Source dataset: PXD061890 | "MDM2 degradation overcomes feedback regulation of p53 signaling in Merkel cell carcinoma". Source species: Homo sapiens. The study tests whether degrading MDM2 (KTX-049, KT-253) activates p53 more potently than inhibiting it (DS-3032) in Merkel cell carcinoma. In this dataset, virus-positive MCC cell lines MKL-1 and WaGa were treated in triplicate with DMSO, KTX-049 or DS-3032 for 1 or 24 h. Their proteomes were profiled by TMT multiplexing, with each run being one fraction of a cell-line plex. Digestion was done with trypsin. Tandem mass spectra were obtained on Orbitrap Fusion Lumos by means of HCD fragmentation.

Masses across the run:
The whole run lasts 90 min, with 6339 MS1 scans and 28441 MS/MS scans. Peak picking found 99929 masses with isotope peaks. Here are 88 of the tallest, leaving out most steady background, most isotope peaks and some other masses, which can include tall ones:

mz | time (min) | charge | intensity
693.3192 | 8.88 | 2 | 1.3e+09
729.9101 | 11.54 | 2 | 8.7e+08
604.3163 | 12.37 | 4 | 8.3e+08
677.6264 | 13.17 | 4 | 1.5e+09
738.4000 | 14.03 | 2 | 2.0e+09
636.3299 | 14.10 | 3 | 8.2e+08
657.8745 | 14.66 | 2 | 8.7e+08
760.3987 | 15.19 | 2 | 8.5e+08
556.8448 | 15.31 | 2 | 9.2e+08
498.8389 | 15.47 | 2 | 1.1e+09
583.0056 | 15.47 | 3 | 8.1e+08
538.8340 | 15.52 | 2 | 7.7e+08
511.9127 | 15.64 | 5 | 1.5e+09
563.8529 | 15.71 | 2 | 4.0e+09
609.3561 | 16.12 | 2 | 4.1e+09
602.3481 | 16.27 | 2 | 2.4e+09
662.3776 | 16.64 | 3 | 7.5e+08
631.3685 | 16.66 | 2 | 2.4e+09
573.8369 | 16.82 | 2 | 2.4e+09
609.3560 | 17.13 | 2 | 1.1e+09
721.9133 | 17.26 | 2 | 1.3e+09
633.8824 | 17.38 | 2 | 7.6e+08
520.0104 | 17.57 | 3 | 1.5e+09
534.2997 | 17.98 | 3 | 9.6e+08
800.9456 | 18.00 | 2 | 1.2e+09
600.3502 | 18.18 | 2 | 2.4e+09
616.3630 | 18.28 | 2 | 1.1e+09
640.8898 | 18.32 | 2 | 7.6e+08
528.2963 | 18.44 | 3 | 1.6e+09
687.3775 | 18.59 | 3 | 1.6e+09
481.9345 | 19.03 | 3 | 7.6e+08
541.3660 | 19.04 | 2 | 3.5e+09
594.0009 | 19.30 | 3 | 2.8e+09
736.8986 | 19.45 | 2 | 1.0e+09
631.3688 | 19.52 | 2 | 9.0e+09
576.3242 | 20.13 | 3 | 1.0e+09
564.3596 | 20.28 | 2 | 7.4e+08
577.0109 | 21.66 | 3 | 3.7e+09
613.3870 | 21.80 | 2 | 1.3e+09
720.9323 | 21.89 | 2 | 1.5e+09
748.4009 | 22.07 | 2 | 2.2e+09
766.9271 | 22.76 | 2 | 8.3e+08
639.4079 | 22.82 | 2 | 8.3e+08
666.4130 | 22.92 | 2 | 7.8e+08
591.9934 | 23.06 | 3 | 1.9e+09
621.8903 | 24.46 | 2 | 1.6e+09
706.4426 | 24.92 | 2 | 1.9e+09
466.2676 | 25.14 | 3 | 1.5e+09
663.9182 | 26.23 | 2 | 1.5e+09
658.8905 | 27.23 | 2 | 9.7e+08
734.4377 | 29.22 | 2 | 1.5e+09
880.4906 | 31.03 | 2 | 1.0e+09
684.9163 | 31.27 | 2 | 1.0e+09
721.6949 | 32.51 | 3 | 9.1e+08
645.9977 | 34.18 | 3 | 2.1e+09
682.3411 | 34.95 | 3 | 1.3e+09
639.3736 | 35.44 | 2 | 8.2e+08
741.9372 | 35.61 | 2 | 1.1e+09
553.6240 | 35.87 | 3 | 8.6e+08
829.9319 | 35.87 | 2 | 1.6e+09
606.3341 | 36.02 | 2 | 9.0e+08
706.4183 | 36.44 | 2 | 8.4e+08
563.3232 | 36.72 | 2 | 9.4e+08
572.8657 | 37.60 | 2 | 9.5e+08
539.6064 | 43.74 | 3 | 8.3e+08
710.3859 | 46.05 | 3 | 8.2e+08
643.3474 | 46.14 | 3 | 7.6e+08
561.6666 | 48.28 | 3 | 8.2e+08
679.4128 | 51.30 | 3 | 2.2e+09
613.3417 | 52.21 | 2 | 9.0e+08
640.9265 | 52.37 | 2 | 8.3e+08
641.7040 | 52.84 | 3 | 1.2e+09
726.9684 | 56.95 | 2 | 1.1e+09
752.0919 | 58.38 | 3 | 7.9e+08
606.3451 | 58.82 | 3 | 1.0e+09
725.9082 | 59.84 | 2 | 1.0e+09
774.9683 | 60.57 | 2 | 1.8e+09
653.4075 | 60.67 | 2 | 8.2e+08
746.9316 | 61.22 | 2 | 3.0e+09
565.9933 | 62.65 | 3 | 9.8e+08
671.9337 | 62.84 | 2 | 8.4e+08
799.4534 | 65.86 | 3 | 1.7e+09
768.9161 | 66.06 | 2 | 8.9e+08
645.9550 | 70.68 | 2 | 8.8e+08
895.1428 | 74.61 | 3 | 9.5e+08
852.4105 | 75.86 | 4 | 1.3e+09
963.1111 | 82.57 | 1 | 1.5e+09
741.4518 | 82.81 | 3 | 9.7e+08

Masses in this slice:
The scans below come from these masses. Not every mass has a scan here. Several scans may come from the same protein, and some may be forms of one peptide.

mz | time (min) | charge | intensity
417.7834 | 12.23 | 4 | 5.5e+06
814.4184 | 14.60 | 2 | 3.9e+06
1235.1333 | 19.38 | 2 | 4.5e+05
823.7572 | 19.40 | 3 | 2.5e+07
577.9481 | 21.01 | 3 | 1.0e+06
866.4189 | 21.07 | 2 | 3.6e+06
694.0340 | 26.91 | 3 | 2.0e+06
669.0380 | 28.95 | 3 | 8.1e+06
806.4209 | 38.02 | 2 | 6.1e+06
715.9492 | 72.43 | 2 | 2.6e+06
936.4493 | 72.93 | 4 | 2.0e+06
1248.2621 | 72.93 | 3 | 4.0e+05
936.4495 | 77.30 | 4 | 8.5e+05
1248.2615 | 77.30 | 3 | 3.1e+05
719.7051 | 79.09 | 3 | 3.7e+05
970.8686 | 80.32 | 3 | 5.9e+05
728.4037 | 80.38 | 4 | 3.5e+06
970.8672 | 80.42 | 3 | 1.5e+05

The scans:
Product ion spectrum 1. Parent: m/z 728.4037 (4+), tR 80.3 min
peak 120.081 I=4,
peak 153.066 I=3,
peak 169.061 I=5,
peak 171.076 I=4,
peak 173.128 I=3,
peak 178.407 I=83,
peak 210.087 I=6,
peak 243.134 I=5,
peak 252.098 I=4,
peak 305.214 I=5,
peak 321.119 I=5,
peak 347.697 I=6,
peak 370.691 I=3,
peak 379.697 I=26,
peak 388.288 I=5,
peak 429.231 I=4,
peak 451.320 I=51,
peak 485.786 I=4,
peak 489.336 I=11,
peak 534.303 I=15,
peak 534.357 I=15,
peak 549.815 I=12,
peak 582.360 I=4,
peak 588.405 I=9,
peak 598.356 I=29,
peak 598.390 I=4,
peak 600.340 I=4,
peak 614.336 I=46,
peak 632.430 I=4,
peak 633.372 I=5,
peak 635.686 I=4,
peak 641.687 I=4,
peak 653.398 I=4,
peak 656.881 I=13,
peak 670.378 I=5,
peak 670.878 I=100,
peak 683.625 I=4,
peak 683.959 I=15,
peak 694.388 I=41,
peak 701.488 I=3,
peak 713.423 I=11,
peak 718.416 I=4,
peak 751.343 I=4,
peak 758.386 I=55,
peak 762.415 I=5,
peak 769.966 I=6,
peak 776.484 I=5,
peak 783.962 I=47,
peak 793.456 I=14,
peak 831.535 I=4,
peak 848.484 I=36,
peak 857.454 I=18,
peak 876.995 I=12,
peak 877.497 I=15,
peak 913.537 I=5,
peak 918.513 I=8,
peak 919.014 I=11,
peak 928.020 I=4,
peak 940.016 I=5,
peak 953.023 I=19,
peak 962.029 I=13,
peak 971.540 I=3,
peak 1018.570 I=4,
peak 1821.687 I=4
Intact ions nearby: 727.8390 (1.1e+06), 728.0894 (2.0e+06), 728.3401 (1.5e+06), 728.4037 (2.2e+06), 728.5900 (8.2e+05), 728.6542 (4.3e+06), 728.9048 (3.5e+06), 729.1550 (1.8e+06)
Assignment: (tmtpro)-TLLGSHGQELLIEGTSLVC(cam)M(ox)K(tmtpro) 99%
From: Lipopolysaccharide-responsive and beige-like anchor protein (LRBA, P50851)
Labelled peaks:
670.878	b(10)++
758.386	y(3)
451.320	y(1)
783.962	b(12)++
614.336	b(9)++
694.388	y(3)-CH4SO
848.484	b(13)++
598.356	y(2)
379.697	y(3)++
857.454	y(4)
877.497	b(14)++ 13C
534.357	y(2)-CH4SO
793.456	y(4)-CH4SO
962.029	b(16)-H2O++
549.815	b(8)++
876.995	b(14)++
919.014	b(15)-H2O++ 13C
918.513	b(15)-H2O++
347.697	y(3)-CH4SO++
776.484	b(5)
913.537	b(6)
305.214	intact tag
243.134	int(EL)
429.231	y(4)++
1018.570	b(17)-H2O++
485.786	b(7)++
632.430	b(3)
718.416	b(11)-H2O++

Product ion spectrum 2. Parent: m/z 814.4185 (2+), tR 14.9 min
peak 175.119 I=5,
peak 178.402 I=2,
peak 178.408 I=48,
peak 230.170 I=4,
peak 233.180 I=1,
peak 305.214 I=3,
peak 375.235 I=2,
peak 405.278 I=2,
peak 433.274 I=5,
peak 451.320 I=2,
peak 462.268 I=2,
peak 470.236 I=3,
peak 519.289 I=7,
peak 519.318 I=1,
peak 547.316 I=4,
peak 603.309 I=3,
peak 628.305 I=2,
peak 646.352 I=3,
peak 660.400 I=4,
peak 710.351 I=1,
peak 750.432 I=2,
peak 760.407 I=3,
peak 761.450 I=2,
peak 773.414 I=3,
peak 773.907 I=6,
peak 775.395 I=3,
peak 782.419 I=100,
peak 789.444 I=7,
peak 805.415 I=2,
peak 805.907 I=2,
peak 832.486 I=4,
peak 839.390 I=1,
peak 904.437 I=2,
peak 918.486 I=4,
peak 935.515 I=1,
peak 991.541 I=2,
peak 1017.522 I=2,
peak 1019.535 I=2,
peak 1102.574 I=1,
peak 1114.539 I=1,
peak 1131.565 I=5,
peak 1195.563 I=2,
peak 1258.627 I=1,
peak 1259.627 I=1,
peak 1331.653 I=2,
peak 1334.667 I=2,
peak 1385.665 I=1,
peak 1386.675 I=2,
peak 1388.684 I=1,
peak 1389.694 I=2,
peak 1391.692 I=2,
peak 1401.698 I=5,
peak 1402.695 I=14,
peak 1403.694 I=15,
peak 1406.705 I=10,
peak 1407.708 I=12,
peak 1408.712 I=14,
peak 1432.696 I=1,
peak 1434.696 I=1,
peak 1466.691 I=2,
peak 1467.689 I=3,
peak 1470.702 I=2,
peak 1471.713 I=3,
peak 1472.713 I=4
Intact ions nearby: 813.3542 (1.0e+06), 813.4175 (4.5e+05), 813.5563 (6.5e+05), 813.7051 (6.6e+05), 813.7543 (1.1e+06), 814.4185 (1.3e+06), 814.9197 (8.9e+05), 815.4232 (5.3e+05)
Assignment: (tmtpro)-QNLEETM(ox)SSLR 90%
From: Neuron navigator 1 (NAV1, Q8NEY1) (or a close relative)
Labelled peaks:
782.419	precursor-CH4SO++
789.444	b(4)
1131.565	y(10)-CH4SO
433.274	b(1)
175.119	y(1)
547.316	b(2)
918.486	b(5)
660.400	b(3)
646.352	y(6)-CH4SO
775.395	y(7)-CH4SO
305.214	intact tag
1019.535	b(6)
904.437	y(8)-CH4SO
375.235	y(3)
1017.522	y(9)-CH4SO
1195.563	y(10)
805.415	precursor-H2O++
805.907	precursor-NH3++
761.450	a(4)
462.268	y(4)
991.541	a(6)
405.278	a(1)
710.351	y(6)
839.390	y(7)
1102.574	b(7)-CH4SO
519.318	a(2)

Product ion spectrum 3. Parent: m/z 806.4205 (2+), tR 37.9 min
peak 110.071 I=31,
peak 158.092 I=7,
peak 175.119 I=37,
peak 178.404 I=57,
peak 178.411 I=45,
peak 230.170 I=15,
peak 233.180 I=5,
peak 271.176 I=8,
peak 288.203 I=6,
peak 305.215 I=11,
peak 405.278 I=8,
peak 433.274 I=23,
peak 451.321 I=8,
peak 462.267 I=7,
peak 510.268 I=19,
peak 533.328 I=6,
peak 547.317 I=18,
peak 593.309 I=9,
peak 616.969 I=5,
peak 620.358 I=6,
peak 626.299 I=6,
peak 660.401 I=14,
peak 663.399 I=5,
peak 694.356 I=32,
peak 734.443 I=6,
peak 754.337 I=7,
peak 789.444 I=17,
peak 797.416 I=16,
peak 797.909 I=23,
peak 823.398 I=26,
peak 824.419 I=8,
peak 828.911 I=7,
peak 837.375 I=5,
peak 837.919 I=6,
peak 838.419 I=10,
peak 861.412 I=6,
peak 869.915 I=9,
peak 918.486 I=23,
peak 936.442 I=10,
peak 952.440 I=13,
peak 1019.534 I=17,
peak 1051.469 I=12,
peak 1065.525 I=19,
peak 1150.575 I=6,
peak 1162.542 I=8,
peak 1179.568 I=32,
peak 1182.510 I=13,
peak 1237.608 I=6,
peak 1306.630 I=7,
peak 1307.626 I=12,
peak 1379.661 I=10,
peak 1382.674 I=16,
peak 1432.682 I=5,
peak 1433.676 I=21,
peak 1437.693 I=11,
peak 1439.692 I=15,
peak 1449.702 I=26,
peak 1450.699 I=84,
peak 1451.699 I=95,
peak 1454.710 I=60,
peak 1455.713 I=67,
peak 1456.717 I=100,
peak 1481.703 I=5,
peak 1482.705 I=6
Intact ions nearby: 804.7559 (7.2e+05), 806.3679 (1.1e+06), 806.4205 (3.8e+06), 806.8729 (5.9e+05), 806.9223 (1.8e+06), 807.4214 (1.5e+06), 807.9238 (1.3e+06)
Against scan 2, the neutral mass is about 16.00 Da lighter. Recurring here: scan 2's b(1), b(2), b(3), b(4), b(5), b(6), y(1) and y(4). Moved by the same mass: that scan's y(6) to 694.356, y(7) to 823.398, y(10) to 1179.568.
Assignment: (tmtpro)-QNLEETMSSLR 99%
From: Neuron navigator 1 (NAV1, Q8NEY1) (or a close relative)
Labelled peaks:
175.119	y(1)
1179.568	y(10)
694.356	y(6)
823.398	y(7)
918.486	b(5)
433.274	b(1)
797.909	precursor-NH3++
1065.525	y(9)
547.317	b(2)
789.444	b(4)
1019.534	b(6)
797.416	precursor-H2O++
660.401	b(3)
952.440	y(8)
305.215	intact tag
593.309	y(5)
405.278	a(1)
1162.542	y(10)-NH3
271.176	y(2)-NH3
1306.630	b(9)-H2O
158.092	y(1)-NH3
462.267	y(4)
288.203	y(2)
1237.608	b(8)
1150.575	b(7)

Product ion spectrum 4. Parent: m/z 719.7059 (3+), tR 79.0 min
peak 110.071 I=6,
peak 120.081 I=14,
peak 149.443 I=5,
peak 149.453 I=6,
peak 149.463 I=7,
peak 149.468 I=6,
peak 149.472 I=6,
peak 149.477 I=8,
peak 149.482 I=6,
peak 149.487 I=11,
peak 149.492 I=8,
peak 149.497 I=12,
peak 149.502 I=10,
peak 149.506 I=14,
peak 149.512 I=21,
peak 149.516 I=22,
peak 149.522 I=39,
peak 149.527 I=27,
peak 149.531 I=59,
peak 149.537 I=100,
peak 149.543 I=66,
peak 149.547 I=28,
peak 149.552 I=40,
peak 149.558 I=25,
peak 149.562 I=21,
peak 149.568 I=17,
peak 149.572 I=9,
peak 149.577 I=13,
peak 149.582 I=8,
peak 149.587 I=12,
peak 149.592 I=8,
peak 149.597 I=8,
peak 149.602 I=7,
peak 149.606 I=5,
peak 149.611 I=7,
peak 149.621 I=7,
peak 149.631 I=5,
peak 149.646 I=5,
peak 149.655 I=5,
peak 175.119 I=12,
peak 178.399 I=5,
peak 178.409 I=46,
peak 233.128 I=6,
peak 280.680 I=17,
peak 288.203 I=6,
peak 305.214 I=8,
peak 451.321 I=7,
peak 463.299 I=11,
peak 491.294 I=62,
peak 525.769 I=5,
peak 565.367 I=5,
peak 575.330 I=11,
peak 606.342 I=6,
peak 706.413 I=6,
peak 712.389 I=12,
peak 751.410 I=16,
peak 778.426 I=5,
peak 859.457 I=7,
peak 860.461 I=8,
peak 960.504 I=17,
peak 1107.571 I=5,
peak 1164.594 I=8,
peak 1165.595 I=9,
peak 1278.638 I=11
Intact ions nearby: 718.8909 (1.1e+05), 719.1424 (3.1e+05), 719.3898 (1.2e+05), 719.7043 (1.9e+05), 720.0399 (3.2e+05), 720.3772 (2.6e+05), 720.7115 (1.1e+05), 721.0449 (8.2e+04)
Assignment: (tmtpro)-WPYQNGFTFHTWLR 99%
From: Lipopolysaccharide-responsive and beige-like anchor protein (LRBA, P50851)
Labelled peaks:
491.294	b(1)
960.504	y(7)
751.410	b(3)
120.081	immonium F
175.119	y(1)
712.389	y(5)
1278.638	y(10)
575.330	y(4)
463.299	a(1)
1165.595	y(9) 13C
1164.594	y(9)
305.214	intact tag
860.461	y(6) 13C
859.457	y(6)
288.203	y(2)
110.071	immonium H
1107.571	y(8)

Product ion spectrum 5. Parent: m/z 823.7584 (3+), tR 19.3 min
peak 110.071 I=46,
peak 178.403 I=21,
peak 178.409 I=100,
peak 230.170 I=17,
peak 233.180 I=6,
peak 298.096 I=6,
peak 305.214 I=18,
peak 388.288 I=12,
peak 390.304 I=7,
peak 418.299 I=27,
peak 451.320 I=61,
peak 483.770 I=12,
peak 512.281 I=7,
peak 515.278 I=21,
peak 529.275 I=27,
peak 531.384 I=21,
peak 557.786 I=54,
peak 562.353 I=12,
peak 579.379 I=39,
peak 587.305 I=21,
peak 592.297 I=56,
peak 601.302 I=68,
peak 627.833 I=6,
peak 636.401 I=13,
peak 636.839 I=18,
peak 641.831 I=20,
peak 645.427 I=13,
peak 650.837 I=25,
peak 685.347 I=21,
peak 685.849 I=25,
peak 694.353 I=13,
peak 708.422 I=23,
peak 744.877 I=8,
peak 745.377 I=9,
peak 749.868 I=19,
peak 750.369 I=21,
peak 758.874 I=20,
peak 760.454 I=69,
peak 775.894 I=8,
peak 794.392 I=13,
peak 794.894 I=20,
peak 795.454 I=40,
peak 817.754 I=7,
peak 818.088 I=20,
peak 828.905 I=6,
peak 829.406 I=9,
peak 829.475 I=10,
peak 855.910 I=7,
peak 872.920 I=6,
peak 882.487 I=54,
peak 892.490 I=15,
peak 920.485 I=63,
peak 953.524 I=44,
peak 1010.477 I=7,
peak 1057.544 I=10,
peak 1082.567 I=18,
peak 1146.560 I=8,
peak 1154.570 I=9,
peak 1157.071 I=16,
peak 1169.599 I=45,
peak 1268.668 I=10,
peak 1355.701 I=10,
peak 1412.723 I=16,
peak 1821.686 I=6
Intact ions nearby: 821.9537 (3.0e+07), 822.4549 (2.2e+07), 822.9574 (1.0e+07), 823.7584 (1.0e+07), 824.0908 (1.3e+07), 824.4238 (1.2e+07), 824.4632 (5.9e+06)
Assignment: (tmtpro)-LINDC(cam)HGSVSEASSEQK(tmtpro) 99%
From: Lipopolysaccharide-responsive and beige-like anchor protein (LRBA, P50851)
Labelled peaks:
760.454	b(4)
601.302	b(8)++
920.485	b(5)
451.320	y(1)
592.297	b(8)-H2O++
882.487	y(5)
557.786	b(7)++
110.071	immonium H
1169.599	y(8)
953.524	y(6)
795.454	y(4)
579.379	y(2)
529.275	b(6)++
418.299	b(1)
685.849	b(10)-H2O++ 13C
650.837	b(9)++
708.422	y(3)
685.347	b(10)-H2O++
531.384	b(2)
750.369	b(11)-H2O++ 13C
794.894	b(12)++ 13C
641.831	b(9)-H2O++
758.874	b(11)++
818.088	precursor-NH3+++
749.868	b(11)-H2O++
1082.567	y(7)
305.214	intact tag
1412.723	y(11)
892.490	a(5)
794.392	b(12)++
645.427	b(3)
694.353	b(10)++
562.353	y(2)-NH3
1268.668	y(9)
1057.544	b(6)
1355.701	y(10)
829.406	b(13)-H2O++ 13C
817.754	precursor-H2O+++
390.304	a(1)
872.920	b(14)-NH3++
298.096	int(C(cam)H)
828.905	b(13)-H2O++

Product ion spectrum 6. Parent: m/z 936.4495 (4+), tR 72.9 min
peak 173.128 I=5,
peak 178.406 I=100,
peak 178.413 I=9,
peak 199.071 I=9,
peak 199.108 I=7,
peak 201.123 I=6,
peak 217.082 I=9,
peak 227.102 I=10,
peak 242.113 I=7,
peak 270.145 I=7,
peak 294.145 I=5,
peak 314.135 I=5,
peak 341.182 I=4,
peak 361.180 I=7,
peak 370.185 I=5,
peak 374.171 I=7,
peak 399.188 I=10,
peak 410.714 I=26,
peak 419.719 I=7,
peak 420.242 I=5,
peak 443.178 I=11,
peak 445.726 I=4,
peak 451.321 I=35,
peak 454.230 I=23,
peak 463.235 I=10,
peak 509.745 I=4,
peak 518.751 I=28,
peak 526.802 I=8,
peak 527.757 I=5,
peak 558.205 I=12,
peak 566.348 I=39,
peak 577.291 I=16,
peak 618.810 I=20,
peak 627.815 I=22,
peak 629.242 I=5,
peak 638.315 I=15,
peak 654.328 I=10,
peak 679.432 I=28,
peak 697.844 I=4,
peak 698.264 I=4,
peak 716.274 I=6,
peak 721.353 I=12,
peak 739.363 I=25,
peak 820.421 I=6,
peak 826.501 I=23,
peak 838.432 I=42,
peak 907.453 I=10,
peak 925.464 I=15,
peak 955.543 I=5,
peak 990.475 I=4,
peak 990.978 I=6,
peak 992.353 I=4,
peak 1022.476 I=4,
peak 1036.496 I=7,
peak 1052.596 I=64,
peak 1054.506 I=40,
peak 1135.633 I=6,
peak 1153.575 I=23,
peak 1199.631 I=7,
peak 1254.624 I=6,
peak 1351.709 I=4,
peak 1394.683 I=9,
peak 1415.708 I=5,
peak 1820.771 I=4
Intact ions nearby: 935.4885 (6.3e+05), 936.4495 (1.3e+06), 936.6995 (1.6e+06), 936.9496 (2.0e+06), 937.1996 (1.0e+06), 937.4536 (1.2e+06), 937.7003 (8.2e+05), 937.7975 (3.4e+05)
Assignment: (tmtpro)-DSMTVSEVTASISSPSEEDASEM(ox)PEFLDK(tmtpro) 99%
From: Lipopolysaccharide-responsive and beige-like anchor protein (LRBA, P50851)
Labelled peaks:
1052.596	y(6)
838.432	b(5)
1054.506	b(7)
566.348	y(2)
451.321	y(1)
679.432	y(3)
739.363	b(4)
826.501	y(4)
1153.575	b(8)
638.315	b(3)
925.464	b(6)
558.205	int(PSEED)
721.353	b(4)-H2O
443.178	int(PSEE)
907.453	b(6)-H2O
227.102	int(PE)
217.082	int(SE)
1394.683	b(11)-H2O
199.071	int(SE-H2O)
526.802	y(6)++
374.171	int(PEF)
1199.631	y(7)
199.108	int(PE-CO)
1036.496	b(7)-H2O
1135.633	y(7)-CH4SO
820.421	b(5)-H2O
990.978	y(15)-CH4SO++ 13C
201.123	int(TV)
1254.624	b(9)
314.135	int(PSE)
629.242	int(PSEEDA)
173.128	int(TV-CO)
420.242	b(1)
1415.708	y(9)
955.543	y(5)
1022.476	y(15)++
1351.709	y(9)-CH4SO
990.475	y(15)-CH4SO++

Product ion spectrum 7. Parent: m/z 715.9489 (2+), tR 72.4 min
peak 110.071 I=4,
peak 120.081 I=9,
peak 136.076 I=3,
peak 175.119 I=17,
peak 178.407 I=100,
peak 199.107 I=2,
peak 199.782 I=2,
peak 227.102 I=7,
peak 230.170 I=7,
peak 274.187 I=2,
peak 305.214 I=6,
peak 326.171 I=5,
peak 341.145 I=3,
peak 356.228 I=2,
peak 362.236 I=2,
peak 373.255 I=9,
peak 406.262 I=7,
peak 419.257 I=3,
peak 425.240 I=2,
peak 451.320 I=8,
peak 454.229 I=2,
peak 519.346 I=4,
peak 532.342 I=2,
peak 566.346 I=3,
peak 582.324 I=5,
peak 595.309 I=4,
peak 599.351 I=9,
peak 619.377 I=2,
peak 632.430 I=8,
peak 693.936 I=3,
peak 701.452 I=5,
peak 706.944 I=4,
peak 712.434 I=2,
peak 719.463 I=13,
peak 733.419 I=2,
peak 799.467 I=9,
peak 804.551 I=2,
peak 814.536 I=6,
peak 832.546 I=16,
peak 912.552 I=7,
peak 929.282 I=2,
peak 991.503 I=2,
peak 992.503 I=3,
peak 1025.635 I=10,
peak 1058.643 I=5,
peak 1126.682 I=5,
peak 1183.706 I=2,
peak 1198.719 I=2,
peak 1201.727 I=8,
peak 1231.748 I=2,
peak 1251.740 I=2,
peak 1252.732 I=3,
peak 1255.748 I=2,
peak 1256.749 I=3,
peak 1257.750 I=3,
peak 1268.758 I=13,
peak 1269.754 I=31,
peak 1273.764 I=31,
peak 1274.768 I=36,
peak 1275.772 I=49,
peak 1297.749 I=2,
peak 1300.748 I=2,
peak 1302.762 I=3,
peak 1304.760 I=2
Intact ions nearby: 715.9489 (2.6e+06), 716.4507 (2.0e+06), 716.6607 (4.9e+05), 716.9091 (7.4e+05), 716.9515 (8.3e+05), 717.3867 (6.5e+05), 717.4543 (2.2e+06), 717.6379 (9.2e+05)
Assignment: (tmtpro)-TLLSIPEVVR 99%
From: Sperm-associated antigen 5 (SPAG5, Q96R06)
Labelled peaks:
175.119	y(1)
832.546	b(5)
719.463	b(4)
1025.635	y(9)
373.255	y(3)
799.467	y(7)
599.351	y(5)
632.430	b(3)
406.262	b(1)
912.552	y(8)
814.536	b(5)-H2O
305.214	intact tag
701.452	b(4)-H2O
326.171	int(PEV)
582.324	y(5)-NH3
1058.643	b(7)
706.944	precursor-H2O++
519.346	b(2)
804.551	a(5)
425.240	int(PEVV)
712.434	y(6)
274.187	y(2)
356.228	y(3)-NH3

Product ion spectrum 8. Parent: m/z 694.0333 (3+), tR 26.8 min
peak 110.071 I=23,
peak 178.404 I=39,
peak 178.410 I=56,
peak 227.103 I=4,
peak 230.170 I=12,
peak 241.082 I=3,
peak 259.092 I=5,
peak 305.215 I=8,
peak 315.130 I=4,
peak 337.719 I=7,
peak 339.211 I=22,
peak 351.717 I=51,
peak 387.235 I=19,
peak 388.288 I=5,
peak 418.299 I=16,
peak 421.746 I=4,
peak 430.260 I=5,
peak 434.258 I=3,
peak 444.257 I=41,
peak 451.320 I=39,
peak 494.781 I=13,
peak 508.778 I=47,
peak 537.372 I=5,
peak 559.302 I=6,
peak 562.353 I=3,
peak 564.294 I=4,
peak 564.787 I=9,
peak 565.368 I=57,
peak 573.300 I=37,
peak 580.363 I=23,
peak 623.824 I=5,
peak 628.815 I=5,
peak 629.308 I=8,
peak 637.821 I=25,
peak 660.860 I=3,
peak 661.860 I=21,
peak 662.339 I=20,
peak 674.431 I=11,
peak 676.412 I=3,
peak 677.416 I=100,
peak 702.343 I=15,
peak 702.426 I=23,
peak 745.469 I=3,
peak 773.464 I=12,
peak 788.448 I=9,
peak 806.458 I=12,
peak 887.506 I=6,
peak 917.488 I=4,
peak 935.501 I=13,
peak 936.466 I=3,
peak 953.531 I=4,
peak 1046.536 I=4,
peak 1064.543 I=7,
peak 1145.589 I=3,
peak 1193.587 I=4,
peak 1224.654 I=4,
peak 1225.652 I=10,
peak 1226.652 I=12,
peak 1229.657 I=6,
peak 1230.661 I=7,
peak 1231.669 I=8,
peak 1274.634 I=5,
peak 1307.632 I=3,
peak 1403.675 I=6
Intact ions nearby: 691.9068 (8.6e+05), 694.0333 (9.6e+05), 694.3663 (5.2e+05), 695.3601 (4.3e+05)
Assignment: (tmtpro)-LFHANEEEEPEK(tmtpro) 99%
From: Neuron navigator 1 (NAV1, Q8NEY1)
Labelled peaks:
677.416	y(3)
565.368	b(2)
351.717	b(3)++
508.778	b(6)++
444.257	b(5)++
451.320	y(1)
573.300	b(7)++
637.821	b(8)++
702.426	b(3)
110.071	immonium H
580.363	y(2)
339.211	y(3)++
387.235	b(4)++
418.299	b(1)
702.343	b(9)++
935.501	y(5)
773.464	b(4)
806.458	y(4)
674.431	a(3)
564.787	b(7)-NH3++
788.448	y(4)-H2O
629.308	b(8)-NH3++
305.215	intact tag
1064.543	y(6)
887.506	b(5)
1403.675	b(9)
1274.634	b(8)
628.815	b(8)-H2O++
537.372	a(2)
259.092	int(EE)
1193.587	y(7)
1046.536	y(6)-H2O
227.103	int(EP)
564.294	b(7)-H2O++
917.488	y(5)-H2O
315.130	int(ANE)
241.082	int(EE-H2O)
745.469	a(4)
1145.589	b(7)
562.353	y(2)-H2O
1307.632	y(8)

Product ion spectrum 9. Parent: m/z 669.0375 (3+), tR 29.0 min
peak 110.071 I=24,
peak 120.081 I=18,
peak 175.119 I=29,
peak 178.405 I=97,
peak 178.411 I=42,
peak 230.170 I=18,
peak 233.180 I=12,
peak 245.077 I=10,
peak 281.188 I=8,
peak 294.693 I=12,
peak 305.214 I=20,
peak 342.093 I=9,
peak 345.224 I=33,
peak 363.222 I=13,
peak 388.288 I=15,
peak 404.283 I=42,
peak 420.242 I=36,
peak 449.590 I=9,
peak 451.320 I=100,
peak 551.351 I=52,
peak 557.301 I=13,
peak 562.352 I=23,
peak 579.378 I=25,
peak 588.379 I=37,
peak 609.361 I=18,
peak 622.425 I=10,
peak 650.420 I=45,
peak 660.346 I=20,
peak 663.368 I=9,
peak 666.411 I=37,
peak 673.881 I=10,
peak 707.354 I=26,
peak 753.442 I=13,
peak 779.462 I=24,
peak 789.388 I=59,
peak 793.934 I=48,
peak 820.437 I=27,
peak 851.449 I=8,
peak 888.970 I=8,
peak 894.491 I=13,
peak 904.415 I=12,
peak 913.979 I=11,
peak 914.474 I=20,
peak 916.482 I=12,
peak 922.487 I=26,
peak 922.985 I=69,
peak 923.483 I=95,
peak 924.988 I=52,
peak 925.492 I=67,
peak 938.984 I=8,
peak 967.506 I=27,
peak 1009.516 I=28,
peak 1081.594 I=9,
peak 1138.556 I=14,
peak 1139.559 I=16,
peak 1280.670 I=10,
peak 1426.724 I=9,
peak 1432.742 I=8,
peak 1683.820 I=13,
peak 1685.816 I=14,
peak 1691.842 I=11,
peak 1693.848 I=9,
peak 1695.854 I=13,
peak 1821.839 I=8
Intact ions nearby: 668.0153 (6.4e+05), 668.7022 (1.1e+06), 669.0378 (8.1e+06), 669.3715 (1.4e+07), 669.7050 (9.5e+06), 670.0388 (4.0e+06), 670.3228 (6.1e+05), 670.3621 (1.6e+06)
Assignment: (tmtpro)-AESDLFLAEHHK(tmtpro) 99%
From: Lipopolysaccharide-responsive and beige-like anchor protein (LRBA, P50851)
Labelled peaks:
451.320	y(1)
588.379	y(2)
967.506	b(6)
820.437	b(5)
707.354	b(4)
110.071	immonium H
305.214	intact tag
120.081	immonium F
363.222	y(3)++
294.693	y(2)++
1280.670	b(9)
663.368	precursor-NH3+++

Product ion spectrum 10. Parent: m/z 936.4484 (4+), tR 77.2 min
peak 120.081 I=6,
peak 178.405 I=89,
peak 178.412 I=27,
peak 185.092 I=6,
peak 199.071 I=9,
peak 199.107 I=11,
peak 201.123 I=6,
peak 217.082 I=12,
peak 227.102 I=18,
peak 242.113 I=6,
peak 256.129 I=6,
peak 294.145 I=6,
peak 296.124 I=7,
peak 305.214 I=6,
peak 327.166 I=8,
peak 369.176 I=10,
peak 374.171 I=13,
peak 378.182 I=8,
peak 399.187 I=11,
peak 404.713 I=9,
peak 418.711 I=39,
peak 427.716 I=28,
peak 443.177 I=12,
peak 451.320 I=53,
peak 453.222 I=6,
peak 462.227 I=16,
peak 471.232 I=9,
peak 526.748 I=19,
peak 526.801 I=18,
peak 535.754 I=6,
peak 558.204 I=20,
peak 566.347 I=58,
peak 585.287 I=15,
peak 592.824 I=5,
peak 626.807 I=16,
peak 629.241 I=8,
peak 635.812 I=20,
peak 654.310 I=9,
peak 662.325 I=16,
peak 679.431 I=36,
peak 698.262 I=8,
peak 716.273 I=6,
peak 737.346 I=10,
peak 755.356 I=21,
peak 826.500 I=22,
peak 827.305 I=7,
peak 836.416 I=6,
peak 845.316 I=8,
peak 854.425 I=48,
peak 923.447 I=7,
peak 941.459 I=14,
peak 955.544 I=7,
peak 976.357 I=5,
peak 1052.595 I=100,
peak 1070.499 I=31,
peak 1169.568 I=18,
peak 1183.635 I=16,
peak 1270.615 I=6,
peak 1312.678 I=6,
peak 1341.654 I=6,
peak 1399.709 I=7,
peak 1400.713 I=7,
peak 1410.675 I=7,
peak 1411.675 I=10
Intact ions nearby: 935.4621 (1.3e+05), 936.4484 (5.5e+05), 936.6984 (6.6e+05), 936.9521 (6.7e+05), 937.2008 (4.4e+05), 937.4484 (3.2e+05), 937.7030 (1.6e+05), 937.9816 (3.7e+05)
The same precursor as scan 6, but 4 min later. A modification may sit on another residue here, which would move the fragments between the two sites. The peaks in common include scan 6's y(1), y(2), y(3), y(4), y(5), y(6) and y(6)++.
Assignment: (tmtpro)-DSM(ox)TVSEVTASISSPSEEDASEMPEFLDK(tmtpro) 99%
From: Lipopolysaccharide-responsive and beige-like anchor protein (LRBA, P50851)
Labelled peaks:
1052.595	y(6)
566.347	y(2)
451.320	y(1)
854.425	b(5)
679.431	y(3)
1070.499	b(7)
826.500	y(4)
755.356	b(4)
558.204	int(PSEED)
1169.568	b(8)
526.801	y(6)++
227.102	int(PE)
1183.635	y(7)
941.459	b(6)
374.171	int(PEF)
217.082	int(SE)
443.177	int(PSEE)
199.107	int(PE-CO)
737.346	b(4)-H2O
1411.675	b(11)-H2O 13C
199.071	int(SE-H2O)
654.310	b(3)
629.241	int(PSEEDA)
1400.713	y(9) 13C
923.447	b(6)-H2O
955.544	y(5)
1410.675	b(11)-H2O
1399.709	y(9)
305.214	intact tag
201.123	int(TV)
185.092	int(SP)
836.416	b(5)-H2O
1312.678	y(8)
1341.654	b(10)
120.081	immonium F
1270.615	b(9)

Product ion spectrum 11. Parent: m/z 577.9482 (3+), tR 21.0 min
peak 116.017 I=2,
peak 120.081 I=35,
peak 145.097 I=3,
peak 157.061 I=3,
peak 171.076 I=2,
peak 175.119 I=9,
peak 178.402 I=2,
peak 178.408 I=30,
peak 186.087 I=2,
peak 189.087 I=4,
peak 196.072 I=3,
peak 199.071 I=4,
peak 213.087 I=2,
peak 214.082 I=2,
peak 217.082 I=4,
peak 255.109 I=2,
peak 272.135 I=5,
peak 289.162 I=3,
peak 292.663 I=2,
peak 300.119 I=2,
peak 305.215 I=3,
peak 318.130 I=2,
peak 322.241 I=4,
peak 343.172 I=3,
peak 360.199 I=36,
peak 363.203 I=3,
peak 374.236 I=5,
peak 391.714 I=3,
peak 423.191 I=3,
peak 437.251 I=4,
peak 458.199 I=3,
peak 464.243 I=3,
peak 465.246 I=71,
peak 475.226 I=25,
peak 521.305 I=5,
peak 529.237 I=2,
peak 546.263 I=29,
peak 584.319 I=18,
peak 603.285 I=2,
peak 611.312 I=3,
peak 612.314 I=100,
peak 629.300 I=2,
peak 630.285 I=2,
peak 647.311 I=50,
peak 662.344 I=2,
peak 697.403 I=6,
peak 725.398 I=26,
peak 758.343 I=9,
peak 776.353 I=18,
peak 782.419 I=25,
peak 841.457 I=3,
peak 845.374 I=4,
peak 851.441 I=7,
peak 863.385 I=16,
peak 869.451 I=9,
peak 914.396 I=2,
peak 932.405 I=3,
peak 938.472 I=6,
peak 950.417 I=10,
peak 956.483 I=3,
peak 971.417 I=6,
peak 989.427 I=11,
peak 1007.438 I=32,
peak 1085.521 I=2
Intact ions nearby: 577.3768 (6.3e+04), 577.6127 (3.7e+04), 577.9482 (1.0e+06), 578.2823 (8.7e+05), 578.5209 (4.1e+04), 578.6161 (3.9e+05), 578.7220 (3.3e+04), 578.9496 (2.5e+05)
Assignment: (tmtpro)-C(cam)FLGSSETADANR 99%
From: Lipopolysaccharide-responsive and beige-like anchor protein (LRBA, P50851) (or a close relative)
Labelled peaks:
612.314	b(2)
465.246	b(1)
647.311	y(6)
360.199	y(3)
120.081	immonium F
1007.438	y(10)
546.263	y(5)
725.398	b(3)
475.226	y(4)
782.419	b(4)
776.353	y(7)
584.319	a(2)
863.385	y(8)
989.427	y(10)-H2O
950.417	y(9)
175.119	y(1)
758.343	y(7)-H2O
869.451	b(5)
851.441	b(5)-H2O
697.403	a(3)
938.472	b(6)-H2O
272.135	y(2)-NH3
845.374	y(8)-H2O
189.087	int(SE-CO)
199.071	int(SE-H2O)
437.251	a(1)
217.082	int(SE)
841.457	a(5)
423.191	y(8)-H2O++
289.162	y(2)
458.199	y(4)-NH3
343.172	y(3)-NH3
956.483	b(6)
932.405	y(9)-H2O
305.215	intact tag
300.119	int(SET-H2O)
629.300	y(6)-H2O
186.087	int(AN)
1085.521	b(7)
318.130	int(SET)
630.285	y(6)-NH3
529.237	y(5)-NH3

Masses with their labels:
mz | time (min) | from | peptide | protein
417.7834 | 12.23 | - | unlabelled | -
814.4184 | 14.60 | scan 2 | (tmtpro)-QNLEETM(ox)SSLR | NAV1 (or a close relative)
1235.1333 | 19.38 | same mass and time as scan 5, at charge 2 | (tmtpro)-LINDC(cam)HGSVSEASSEQK(tmtpro) | LRBA
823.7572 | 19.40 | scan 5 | (tmtpro)-LINDC(cam)HGSVSEASSEQK(tmtpro) | LRBA
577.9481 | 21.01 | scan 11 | (tmtpro)-C(cam)FLGSSETADANR | LRBA (or a close relative)
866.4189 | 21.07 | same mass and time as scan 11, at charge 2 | (tmtpro)-C(cam)FLGSSETADANR | LRBA (or a close relative)
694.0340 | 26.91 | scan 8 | (tmtpro)-LFHANEEEEPEK(tmtpro) | NAV1
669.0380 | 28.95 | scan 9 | (tmtpro)-AESDLFLAEHHK(tmtpro) | LRBA
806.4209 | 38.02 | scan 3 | (tmtpro)-QNLEETMSSLR | NAV1 (or a close relative)
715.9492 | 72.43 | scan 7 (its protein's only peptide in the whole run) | (tmtpro)-TLLSIPEVVR | SPAG5 (rests on one peptide)
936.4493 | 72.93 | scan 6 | (tmtpro)-DSMTVSEVTASISSPSEEDASEM(ox)PEFLDK(tmtpro) | LRBA
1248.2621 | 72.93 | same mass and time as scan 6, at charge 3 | (tmtpro)-DSMTVSEVTASISSPSEEDASEM(ox)PEFLDK(tmtpro) | LRBA
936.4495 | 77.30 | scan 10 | (tmtpro)-DSM(ox)TVSEVTASISSPSEEDASEMPEFLDK(tmtpro) | LRBA
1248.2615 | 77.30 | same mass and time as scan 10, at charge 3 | (tmtpro)-DSM(ox)TVSEVTASISSPSEEDASEMPEFLDK(tmtpro) | LRBA
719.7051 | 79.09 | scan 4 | (tmtpro)-WPYQNGFTFHTWLR | LRBA
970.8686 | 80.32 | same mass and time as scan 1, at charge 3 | (tmtpro)-TLLGSHGQELLIEGTSLVC(cam)M(ox)K(tmtpro) | LRBA
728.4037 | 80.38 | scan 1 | (tmtpro)-TLLGSHGQELLIEGTSLVC(cam)M(ox)K(tmtpro) | LRBA
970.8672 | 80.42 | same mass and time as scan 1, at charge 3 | (tmtpro)-TLLGSHGQELLIEGTSLVC(cam)M(ox)K(tmtpro) | LRBA

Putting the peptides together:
- Scans 1, 4, 5, 6, 9, 10 and 11: 6 peptides of Lipopolysaccharide-responsive and beige-like anchor protein (LRBA, P50851). These scans cover residues 225-238, 343-355, 394-405, 1071-1099, 1224-1240 and 1825-1845 of its 2863 residues. 1 of the peptides could also come from a close relative.
- Scans 2, 3 and 8: 2 peptides of Neuron navigator 1 (NAV1, Q8NEY1). These scans cover residues 270-280 and 1293-1304 of its 1877 residues. 1 of the peptides could also come from a close relative.